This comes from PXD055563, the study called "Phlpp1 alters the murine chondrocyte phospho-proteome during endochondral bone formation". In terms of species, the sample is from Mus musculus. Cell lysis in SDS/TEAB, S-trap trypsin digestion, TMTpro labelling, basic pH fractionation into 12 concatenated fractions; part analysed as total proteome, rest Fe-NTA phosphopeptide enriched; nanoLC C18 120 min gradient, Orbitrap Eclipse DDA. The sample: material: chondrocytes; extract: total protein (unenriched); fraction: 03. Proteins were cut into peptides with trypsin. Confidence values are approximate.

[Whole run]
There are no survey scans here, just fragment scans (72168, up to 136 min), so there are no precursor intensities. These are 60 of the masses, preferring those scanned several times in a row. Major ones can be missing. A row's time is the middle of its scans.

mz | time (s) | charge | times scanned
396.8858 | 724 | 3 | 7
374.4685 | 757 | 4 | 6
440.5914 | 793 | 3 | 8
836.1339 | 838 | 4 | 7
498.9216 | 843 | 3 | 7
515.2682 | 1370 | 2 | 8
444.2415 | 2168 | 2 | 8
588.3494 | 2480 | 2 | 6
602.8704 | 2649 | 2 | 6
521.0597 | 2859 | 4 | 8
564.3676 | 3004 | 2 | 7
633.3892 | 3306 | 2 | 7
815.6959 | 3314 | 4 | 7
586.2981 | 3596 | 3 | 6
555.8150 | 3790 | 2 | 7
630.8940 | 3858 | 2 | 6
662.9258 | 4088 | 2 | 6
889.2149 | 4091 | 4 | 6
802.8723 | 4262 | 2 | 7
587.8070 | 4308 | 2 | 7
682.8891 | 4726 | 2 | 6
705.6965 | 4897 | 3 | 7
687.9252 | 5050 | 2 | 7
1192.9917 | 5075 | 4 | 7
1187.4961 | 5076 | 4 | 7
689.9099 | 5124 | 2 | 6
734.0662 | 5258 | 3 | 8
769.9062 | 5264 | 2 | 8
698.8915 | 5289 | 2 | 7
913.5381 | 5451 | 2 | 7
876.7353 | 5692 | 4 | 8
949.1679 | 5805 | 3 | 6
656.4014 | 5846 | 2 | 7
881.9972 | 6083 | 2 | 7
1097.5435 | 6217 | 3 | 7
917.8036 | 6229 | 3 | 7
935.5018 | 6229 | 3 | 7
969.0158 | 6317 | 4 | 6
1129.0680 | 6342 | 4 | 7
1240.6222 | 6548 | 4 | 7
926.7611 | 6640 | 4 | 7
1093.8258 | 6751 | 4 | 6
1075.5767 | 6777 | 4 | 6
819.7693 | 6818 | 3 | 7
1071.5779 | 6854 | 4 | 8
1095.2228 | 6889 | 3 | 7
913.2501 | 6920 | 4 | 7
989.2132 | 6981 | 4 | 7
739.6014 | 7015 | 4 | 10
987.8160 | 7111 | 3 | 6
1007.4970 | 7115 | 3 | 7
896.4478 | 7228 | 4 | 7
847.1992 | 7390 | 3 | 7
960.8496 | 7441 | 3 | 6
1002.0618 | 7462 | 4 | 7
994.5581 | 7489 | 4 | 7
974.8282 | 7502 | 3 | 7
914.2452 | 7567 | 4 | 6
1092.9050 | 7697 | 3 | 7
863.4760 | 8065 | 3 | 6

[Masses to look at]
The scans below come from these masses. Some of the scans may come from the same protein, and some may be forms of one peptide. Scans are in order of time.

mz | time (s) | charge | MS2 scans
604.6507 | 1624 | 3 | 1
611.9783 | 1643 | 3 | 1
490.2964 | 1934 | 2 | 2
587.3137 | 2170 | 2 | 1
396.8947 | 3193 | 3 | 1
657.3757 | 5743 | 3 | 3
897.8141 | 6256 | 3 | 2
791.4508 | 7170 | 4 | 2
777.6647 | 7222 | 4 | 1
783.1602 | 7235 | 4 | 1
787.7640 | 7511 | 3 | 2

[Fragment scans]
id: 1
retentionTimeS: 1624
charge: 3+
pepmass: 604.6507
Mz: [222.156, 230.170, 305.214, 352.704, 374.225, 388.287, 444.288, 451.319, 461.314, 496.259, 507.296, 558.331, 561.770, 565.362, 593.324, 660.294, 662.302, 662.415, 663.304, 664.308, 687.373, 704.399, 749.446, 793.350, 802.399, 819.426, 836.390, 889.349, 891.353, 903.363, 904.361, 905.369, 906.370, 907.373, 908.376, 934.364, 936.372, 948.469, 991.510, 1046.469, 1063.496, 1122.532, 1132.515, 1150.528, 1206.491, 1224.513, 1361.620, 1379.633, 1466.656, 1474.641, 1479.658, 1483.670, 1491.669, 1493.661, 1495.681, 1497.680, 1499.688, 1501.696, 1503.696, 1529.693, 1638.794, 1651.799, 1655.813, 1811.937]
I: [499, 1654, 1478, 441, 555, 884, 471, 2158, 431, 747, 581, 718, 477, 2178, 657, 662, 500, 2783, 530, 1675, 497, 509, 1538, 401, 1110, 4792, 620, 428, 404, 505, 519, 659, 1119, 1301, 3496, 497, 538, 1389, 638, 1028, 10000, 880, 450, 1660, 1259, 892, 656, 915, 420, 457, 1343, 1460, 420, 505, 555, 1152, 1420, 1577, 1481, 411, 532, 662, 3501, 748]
Possible sequences: {"(tmtpro)-RNEDEDSPNK(tmtpro)": "99%"}
From: Large ribosomal subunit protein eL31 (Rpl31, P62900)
Matched peaks: 305.214 (tag ion); 352.704 (b3²⁺); 451.319 (y1); 461.314 (b1); 558.331 (b2-NH3); 565.362 (y2); 662.415 (y3); 687.373 (b3-NH3); 704.399 (b3); 749.446 (y4); 802.399 (b4-NH3); 819.426 (b4); 948.469 (b5); 1046.469 (b6-NH3); 1063.496 (b6); 1122.532 (a7); 1132.515 (b7-H2O); 1150.528 (b7); 1361.620 (b9); 1811.937 (parent)

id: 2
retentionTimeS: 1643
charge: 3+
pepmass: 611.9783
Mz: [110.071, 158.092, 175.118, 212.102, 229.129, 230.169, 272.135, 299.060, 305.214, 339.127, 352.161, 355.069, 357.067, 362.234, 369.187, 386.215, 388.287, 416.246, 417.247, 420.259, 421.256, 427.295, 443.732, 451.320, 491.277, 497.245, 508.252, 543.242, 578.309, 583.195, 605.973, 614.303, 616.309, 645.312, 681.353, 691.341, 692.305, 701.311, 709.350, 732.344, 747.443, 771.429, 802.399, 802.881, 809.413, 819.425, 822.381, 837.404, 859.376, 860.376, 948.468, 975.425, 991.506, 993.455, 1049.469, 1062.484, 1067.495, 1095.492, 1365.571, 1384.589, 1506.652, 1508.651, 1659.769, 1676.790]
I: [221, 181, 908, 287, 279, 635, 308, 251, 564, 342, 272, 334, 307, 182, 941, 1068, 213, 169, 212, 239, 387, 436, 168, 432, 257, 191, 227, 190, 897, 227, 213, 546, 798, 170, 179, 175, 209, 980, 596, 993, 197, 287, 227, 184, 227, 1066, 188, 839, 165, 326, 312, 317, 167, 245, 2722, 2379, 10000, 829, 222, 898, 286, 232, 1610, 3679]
Possible sequences: {"(tmtpro)-RNEDEDSPNK(tmtpro) with a sodium ion in place of a proton (+21.982 Da) (unlocalised)": "30%"}
From: Large ribosomal subunit protein eL31 (Rpl31, P62900), if the peptide is right
Matched peaks: 305.214 (tag ion); 443.732 (y5²⁺); 451.320 (y1); 508.252 (y6²⁺); 543.242 (b6²⁺); 605.973 (parent-H2O³⁺); 692.305 (b9²⁺); 802.399 (b4-NH3); 819.425 (b4); 948.468 (b5)

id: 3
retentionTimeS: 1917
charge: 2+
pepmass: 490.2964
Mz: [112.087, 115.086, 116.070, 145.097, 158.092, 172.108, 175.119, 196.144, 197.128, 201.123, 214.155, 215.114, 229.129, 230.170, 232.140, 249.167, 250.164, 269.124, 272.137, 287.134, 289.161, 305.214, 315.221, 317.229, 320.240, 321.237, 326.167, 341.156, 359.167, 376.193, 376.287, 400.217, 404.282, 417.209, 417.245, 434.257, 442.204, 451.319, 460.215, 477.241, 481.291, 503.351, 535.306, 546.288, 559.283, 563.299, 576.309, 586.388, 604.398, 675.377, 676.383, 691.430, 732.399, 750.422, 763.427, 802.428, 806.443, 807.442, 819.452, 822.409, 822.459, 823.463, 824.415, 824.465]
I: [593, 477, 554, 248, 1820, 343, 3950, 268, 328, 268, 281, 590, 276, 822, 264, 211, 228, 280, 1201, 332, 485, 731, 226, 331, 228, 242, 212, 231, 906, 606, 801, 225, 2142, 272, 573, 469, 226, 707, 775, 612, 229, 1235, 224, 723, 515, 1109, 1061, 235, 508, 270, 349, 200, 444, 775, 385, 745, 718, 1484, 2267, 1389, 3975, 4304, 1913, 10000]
Possible sequences: {"(tmtpro)-VVTSGGR": "99%"}
From: Trifunctional purine biosynthetic protein adenosine-3 (Gart, Q64737)
Matched peaks: 112.087 (imm(R-NH3)); 158.092 (y1-NH3); 175.119 (y1); 215.114 (y2-NH3); 232.140 (y2); 272.137 (y3-NH3); 289.161 (y3); 305.214 (tag ion); 359.167 (y4-NH3); 376.193 (y4); 376.287 (a1); 404.282 (b1); 460.215 (y5-NH3); 477.241 (y5); 481.291 (parent-H2O²⁺); 503.351 (b2); 559.283 (y6-NH3); 576.309 (y6); 586.388 (b3-H2O); 604.398 (b3); 691.430 (b4)

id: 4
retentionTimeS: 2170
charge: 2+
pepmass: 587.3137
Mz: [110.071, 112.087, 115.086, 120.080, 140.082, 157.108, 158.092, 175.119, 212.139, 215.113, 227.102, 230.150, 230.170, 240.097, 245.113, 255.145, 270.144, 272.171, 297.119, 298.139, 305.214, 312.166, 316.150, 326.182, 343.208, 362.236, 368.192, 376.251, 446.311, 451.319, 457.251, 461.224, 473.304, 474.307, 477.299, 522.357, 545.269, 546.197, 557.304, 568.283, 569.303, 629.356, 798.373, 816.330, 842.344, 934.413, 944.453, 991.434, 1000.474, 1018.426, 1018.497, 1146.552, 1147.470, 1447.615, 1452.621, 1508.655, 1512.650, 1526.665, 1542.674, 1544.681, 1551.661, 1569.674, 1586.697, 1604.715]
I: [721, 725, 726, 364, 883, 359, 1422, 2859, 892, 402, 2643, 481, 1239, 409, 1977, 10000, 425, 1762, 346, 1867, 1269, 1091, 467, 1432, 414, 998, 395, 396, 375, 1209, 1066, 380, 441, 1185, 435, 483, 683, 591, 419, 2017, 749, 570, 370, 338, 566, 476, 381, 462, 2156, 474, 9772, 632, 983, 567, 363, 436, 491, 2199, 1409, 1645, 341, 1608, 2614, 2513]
Possible sequences: {"(tmtpro)-ATFSGSSGR": "90%"}
From: Insulin receptor substrate 2 (Irs2, P81122)
Matched peaks: 112.087 (imm(R-NH3)); 120.080 (imm(F)); 157.108 (y1-H2O); 158.092 (y1-NH3); 175.119 (y1); 215.113 (y2-NH3); 305.214 (tag ion); 376.251 (b1); 477.299 (b2); 798.373 (y8)

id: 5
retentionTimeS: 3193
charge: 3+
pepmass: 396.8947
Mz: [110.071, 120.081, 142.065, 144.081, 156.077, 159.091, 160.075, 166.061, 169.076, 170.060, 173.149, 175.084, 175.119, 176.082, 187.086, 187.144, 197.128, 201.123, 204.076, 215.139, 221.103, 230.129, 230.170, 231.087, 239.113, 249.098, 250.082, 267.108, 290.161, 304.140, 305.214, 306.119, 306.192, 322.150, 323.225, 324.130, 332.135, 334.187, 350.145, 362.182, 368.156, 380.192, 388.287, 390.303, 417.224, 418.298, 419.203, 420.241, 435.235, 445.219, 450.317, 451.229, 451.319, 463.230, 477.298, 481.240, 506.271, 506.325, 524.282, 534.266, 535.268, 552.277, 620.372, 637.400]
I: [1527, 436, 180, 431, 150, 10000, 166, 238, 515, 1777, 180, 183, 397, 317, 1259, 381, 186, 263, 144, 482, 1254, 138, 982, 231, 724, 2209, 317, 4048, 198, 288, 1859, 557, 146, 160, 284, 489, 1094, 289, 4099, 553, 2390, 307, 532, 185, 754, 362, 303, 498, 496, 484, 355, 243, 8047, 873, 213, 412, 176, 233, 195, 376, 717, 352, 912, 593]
Possible sequences: {"EHTLAWK(tmtpro)": "98%"}
From: Trifunctional purine biosynthetic protein adenosine-3 (Gart, Q64737)
Matched peaks: 110.071 (imm(H)); 159.091 (imm(W)); 187.144 (int(TL-CO)); 197.128 (int(TL-H2O)); 215.139 (int(TL)); 239.113 (a2); 249.098 (b2-H2O); 267.108 (b2); 305.214 (tag ion); 350.145 (b3-H2O); 368.156 (b3); 451.319 (y1); 463.230 (b4-H2O); 481.240 (b4); 524.282 (a5); 534.266 (b5-H2O); 552.277 (b5); 620.372 (y2-NH3); 637.400 (y2)

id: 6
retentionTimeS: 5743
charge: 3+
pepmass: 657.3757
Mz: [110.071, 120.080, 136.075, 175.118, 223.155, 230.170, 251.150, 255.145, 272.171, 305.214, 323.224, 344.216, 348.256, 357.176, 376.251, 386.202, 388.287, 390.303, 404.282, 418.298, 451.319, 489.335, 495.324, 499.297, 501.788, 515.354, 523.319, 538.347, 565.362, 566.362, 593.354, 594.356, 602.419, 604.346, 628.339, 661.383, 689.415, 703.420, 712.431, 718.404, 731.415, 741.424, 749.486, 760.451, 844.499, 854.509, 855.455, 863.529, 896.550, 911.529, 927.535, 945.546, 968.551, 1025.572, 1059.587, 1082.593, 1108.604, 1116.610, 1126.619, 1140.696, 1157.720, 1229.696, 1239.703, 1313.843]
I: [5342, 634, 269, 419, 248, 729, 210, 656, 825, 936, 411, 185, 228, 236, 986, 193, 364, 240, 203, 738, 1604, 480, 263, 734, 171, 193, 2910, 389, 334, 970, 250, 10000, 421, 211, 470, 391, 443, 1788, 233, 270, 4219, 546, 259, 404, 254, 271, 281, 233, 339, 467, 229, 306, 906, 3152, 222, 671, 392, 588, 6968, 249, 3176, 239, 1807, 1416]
Possible sequences: {"(tmtpro)-AFAHITGGGLLENIPR": "99%"}
From: Trifunctional purine biosynthetic protein adenosine-3 (Gart, Q64737)
Matched peaks: 110.071 (imm(H)); 120.080 (imm(F)); 175.118 (y1); 223.155 (int(HI-CO)); 251.150 (int(HI)); 255.145 (y2-NH3); 272.171 (y2); 305.214 (tag ion); 348.256 (a1); 357.176 (int(LEN)); 376.251 (b1); 495.324 (a2); 499.297 (y4); 501.788 (b7²⁺); 523.319 (b2); 566.362 (a3); 594.356 (b3); 628.339 (y5); 703.420 (a4); 731.415 (b4); 741.424 (y6); 844.499 (b5); 854.509 (y7); 911.529 (y8); 927.535 (b6-H2O); 945.546 (b6); 968.551 (y9); 1025.572 (y10); 1059.587 (b8); 1108.604 (y11-H2O); 1116.610 (b9); 1126.619 (y11); 1229.696 (b10); 1239.703 (y12)

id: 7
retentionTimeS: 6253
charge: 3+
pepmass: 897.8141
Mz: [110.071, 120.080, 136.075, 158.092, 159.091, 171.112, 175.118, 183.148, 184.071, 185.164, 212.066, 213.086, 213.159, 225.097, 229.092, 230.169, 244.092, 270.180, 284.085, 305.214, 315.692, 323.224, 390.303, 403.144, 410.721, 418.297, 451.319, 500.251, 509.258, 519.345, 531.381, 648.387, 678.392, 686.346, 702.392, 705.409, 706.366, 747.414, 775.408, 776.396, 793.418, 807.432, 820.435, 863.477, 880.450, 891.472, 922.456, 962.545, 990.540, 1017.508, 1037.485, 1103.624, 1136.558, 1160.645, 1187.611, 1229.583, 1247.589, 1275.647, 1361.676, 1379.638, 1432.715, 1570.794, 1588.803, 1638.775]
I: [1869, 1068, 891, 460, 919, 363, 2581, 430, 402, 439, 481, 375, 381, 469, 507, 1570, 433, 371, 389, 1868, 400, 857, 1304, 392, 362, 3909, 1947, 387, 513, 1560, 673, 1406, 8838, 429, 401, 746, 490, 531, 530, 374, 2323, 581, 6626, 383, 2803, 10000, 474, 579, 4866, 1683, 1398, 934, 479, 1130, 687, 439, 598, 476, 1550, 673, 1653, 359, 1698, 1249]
Possible sequences: {"(tmtpro)-ITEGDAVIGVASSGLHSN(deam)GFSLVR": "99%"}
From: Trifunctional purine biosynthetic protein adenosine-3 (Gart, Q64737)
Matched peaks: 110.071 (imm(H)); 120.080 (imm(F)); 158.092 (y1-NH3); 171.112 (int(AV)); 175.118 (y1); 185.164 (int(VI-CO)); 213.159 (int(VI)); 225.097 (int(HS)); 244.092 (int(GDA)); 270.180 (int(VIG)); 305.214 (tag ion); 390.303 (a1); 403.144 (int(TEGD)); 418.297 (b1); 500.251 (y9-H2O²⁺); 509.258 (y9²⁺); 519.345 (b2); 648.387 (b3); 678.392 (y6); 705.409 (b4); 775.408 (y7-H2O); 776.396 (y7-NH3); 793.418 (y7); 820.435 (b5); 863.477 (a6); 880.450 (y8); 891.472 (b6); 962.545 (a7); 990.540 (b7); 1017.508 (y9); 1103.624 (b8); 1160.645 (b9); 1187.611 (y11); 1361.676 (y13); 1432.715 (y14); 1570.794 (y16-H2O); 1588.803 (y16)

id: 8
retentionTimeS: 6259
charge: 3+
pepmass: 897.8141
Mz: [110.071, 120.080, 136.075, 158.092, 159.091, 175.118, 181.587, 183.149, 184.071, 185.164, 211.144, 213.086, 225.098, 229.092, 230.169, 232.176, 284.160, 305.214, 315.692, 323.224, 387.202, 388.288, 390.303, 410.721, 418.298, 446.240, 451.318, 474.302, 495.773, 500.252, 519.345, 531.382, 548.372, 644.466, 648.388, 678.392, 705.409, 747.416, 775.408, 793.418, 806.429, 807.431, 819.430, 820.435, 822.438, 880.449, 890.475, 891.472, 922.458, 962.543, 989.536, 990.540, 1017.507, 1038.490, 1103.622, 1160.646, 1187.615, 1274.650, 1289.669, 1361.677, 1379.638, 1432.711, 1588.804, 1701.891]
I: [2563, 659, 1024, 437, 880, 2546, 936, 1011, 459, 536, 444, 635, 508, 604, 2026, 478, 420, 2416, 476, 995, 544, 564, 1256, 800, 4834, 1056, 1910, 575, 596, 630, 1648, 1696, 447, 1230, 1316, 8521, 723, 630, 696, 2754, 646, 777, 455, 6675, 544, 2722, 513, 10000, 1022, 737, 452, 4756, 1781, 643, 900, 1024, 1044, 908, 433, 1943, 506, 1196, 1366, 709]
The same precursor as scan 7 and at about the same time. The peaks in common include that scan's y6, y7, y8, y9, y11, y13, y14 and y16.
Possible sequences: {"(tmtpro)-ITEGDAVIGVASSGLHSN(deam)GFSLVR": "99%"}
From: Trifunctional purine biosynthetic protein adenosine-3 (Gart, Q64737)
Matched peaks: 110.071 (imm(H)); 120.080 (imm(F)); 158.092 (y1-NH3); 175.118 (y1); 225.098 (int(HS)); 305.214 (tag ion); 390.303 (a1); 418.298 (b1); 474.302 (y4); 500.252 (y9-H2O²⁺); 519.345 (b2); 648.388 (b3); 678.392 (y6); 705.409 (b4); 775.408 (y7-H2O); 793.418 (y7); 820.435 (b5); 880.449 (y8); 891.472 (b6); 962.543 (a7); 990.540 (b7); 1017.507 (y9); 1103.622 (b8); 1160.646 (b9); 1187.615 (y11); 1274.650 (y12); 1361.677 (y13); 1432.711 (y14); 1588.804 (y16); 1701.891 (y17)

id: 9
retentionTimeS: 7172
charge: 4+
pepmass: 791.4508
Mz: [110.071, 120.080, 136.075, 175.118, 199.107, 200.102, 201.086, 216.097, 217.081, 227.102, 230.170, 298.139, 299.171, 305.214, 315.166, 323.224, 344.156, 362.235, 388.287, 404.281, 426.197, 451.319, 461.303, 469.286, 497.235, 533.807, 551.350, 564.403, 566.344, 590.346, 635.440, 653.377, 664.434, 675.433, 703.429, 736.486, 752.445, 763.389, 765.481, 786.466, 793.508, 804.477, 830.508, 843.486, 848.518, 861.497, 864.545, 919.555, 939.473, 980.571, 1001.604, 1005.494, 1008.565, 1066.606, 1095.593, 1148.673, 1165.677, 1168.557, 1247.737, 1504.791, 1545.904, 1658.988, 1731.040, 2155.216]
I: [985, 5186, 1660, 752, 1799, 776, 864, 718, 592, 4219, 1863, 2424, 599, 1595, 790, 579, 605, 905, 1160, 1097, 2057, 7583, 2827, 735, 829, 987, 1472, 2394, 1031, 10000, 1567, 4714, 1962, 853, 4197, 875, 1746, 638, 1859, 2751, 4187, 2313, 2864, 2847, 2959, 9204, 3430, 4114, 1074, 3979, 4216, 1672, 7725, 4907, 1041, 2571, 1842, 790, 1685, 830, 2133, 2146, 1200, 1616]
Possible sequences: {"(tmtpro)-GVEITGFPEAQALGLQVFHAGTALK(tmtpro)": "99%"}
From: Trifunctional purine biosynthetic protein adenosine-3 (Gart, Q64737)
Matched peaks: 110.071 (imm(H)); 120.080 (imm(F)); 199.107 (int(PE-CO)); 200.102 (int(AQ)); 201.086 (int(EA)); 227.102 (int(PE)); 298.139 (int(PEA)); 299.171 (int(GLQ)); 305.214 (tag ion); 362.235 (b1); 426.197 (int(PEAQ)); 451.319 (y1); 461.303 (b2); 497.235 (int(PEAQA)); 564.403 (y2); 590.346 (b3); 635.440 (y3); 675.433 (a4); 703.429 (b4); 736.486 (y4); 786.466 (b5-H2O); 793.508 (y5); 804.477 (b5); 843.486 (b6-H2O); 861.497 (b6); 864.545 (y6); 980.571 (a7); 1001.604 (y7); 1008.565 (b7); 1148.673 (y8); 1247.737 (y9); 1504.791 (b12); 1545.904 (y12); 1658.988 (y13); 2155.216 (y18)
Probably mixed in: (tmtpro)-VFLTTAEVISQQVSDK(tmtpro)/3 at m/z 791.79, with 551.350 (b2); 566.344 (y2); 653.377 (y3); 664.434 (b3); 752.445 (y4); 765.481 (b4); 1066.606 (b7); 1095.593 (y7); 1165.677 (b8)

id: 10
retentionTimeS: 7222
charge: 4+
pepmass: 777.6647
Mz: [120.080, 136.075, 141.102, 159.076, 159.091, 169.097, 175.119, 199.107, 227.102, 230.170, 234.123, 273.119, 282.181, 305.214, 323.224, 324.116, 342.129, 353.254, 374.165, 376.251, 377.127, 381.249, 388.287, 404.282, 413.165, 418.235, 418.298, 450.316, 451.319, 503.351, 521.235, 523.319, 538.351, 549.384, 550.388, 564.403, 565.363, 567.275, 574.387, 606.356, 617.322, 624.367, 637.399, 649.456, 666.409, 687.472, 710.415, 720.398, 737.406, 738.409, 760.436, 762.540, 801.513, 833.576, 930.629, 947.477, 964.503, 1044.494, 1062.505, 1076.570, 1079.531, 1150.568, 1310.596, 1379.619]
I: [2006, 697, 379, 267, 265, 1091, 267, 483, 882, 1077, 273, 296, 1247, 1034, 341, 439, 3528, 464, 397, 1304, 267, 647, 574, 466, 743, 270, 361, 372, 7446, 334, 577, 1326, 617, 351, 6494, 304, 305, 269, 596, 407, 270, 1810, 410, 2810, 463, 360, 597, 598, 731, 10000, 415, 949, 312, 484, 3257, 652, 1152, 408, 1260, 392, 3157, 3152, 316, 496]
Possible sequences: {"(tmtpro)-AFTNPEDAC(cam)SFITSANFPALVVK(tmtpro)": "99%"}
From: Trifunctional purine biosynthetic protein adenosine-3 (Gart, Q64737)
Matched peaks: 120.080 (imm(F)); 141.102 (int(PA-CO)); 159.076 (int(SA)); 169.097 (int(PA)); 199.107 (int(PE-CO)); 227.102 (int(PE)); 273.119 (int(SAN)); 282.181 (int(PAL)); 305.214 (tag ion); 324.116 (int(PED-H2O)); 342.129 (int(PED)); 374.165 (int(TSAN)); 376.251 (b1); 381.249 (int(PALV)); 413.165 (int(PEDA)); 451.319 (y1); 523.319 (b2); 550.388 (y2); 606.356 (b3-H2O); 624.367 (b3); 649.456 (y3); 666.409 (y10-H2O²⁺); 710.415 (a4); 720.398 (b4-H2O); 738.409 (b4); 762.540 (y4); 833.576 (y5); 930.629 (y6); 947.477 (b6-NH3); 964.503 (b6); 1062.505 (b7-NH3); 1079.531 (b7); 1150.568 (b8); 1310.596 (b9); 1379.619 (b10-H2O)

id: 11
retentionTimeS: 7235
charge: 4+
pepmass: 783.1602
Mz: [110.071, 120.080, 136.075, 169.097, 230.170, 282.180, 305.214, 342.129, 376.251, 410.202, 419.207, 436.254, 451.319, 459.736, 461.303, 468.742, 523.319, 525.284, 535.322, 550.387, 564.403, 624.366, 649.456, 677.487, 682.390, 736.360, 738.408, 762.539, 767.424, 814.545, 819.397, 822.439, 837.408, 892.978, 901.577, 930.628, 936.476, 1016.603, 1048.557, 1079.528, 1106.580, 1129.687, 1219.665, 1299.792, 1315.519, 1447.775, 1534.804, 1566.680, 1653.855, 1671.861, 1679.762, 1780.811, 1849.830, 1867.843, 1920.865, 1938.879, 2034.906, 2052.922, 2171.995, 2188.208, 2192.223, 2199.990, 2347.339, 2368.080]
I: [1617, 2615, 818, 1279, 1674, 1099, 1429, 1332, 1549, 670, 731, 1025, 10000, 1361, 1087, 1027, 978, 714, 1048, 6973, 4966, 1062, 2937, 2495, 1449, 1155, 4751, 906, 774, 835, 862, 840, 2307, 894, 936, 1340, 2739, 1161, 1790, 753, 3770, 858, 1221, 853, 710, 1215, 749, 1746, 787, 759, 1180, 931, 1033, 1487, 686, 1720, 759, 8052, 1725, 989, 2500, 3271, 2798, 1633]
Against scan 10, the neutral mass is about 21.98 Da heavier. Recurring here: that scan's b2, b3, b4, y1, y2, y3, y4 and y6.
Possible sequences: {"(tmtpro)-AFTNPEDAC(cam)SFITSANFPALVVK(tmtpro) + a sodium ion in place of a proton (+21.982 Da) (site open)": "90%"}
From: Trifunctional purine biosynthetic protein adenosine-3 (Gart, Q64737)
Matched peaks: 120.080 (imm(F)); 169.097 (int(PA)); 282.180 (int(PAL)); 305.214 (tag ion); 376.251 (b1); 451.319 (y1); 523.319 (b2); 550.387 (y2); 624.366 (b3); 649.456 (y3); 738.408 (b4); 762.539 (y4); 930.628 (y6); 1566.680 (b11); 1679.762 (b12); 1780.811 (b13); 1849.830 (b14-H2O); 1867.843 (b14); 1920.865 (b15-H2O); 1938.879 (b15); 2034.906 (b16-H2O); 2052.922 (b16); 2171.995 (a17); 2199.990 (b17); 2368.080 (b19)

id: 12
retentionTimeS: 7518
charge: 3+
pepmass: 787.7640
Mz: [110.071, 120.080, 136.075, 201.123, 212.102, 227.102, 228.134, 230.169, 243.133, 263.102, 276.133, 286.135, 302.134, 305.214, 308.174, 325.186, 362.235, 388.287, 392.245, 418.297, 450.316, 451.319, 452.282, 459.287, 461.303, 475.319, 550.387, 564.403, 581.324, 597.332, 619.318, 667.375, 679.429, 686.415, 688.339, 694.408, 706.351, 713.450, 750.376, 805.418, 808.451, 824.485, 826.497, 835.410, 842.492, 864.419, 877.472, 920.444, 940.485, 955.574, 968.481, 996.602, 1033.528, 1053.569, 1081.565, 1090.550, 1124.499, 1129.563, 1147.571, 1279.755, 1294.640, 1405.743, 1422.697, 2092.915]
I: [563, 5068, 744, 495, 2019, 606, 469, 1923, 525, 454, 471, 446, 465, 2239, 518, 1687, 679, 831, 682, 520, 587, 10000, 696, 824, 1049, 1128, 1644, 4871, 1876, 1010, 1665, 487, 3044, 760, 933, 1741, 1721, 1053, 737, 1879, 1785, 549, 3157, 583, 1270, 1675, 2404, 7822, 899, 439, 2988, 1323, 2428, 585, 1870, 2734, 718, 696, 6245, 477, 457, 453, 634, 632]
Possible sequences: {"(tmtpro)-PGC(cam)SVDLGGFAGLFDLK(tmtpro)": "98%"}
From: Trifunctional purine biosynthetic protein adenosine-3 (Gart, Q64737)
Matched peaks: 120.080 (imm(F)); 228.134 (int(LGG)); 263.102 (int(FD)); 276.133 (int(GFA)); 302.134 (int(SVD)); 305.214 (tag ion); 451.319 (y1); 459.287 (b2); 564.403 (y2); 619.318 (b3); 679.429 (y3); 688.339 (b4-H2O); 706.351 (b4); 805.418 (b5); 826.497 (y4); 920.444 (b6); 996.602 (y6); 1033.528 (b7); 1090.550 (b8); 1129.563 (b9-H2O); 1147.571 (b9); 1294.640 (b10); 1422.697 (b12)

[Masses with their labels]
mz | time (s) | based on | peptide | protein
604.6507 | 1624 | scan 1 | (tmtpro)-RNEDEDSPNK(tmtpro) | Rpl31
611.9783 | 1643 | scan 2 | (tmtpro)-RNEDEDSPNK(tmtpro) with a sodium ion in place of a proton (+21.982 Da); the site is not settled (only a guess) | Rpl31, if the peptide is right
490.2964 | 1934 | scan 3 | (tmtpro)-VVTSGGR | Gart
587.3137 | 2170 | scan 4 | (tmtpro)-ATFSGSSGR | Irs2
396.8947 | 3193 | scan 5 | EHTLAWK(tmtpro) | Gart
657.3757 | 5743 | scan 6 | (tmtpro)-AFAHITGGGLLENIPR | Gart
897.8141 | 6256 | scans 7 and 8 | (tmtpro)-ITEGDAVIGVASSGLHSN(deam)GFSLVR | Gart
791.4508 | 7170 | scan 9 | (tmtpro)-GVEITGFPEAQALGLQVFHAGTALK(tmtpro) | Gart
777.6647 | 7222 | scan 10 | (tmtpro)-AFTNPEDAC(cam)SFITSANFPALVVK(tmtpro) | Gart
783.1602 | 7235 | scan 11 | (tmtpro)-AFTNPEDAC(cam)SFITSANFPALVVK(tmtpro) plus a sodium ion in place of a proton (+21.982 Da), site not determined | Gart
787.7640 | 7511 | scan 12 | (tmtpro)-PGC(cam)SVDLGGFAGLFDLK(tmtpro) | Gart

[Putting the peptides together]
- Scans 3, 5, 6, 7, 8, 9, 10, 11 and 12: 7 peptides of Trifunctional purine biosynthetic protein adenosine-3 (Gart, Q64737). These scans cover residues 14-20, 126-148, 351-375, 379-385, 464-480, 605-628 and 677-692 of its 1010 residues.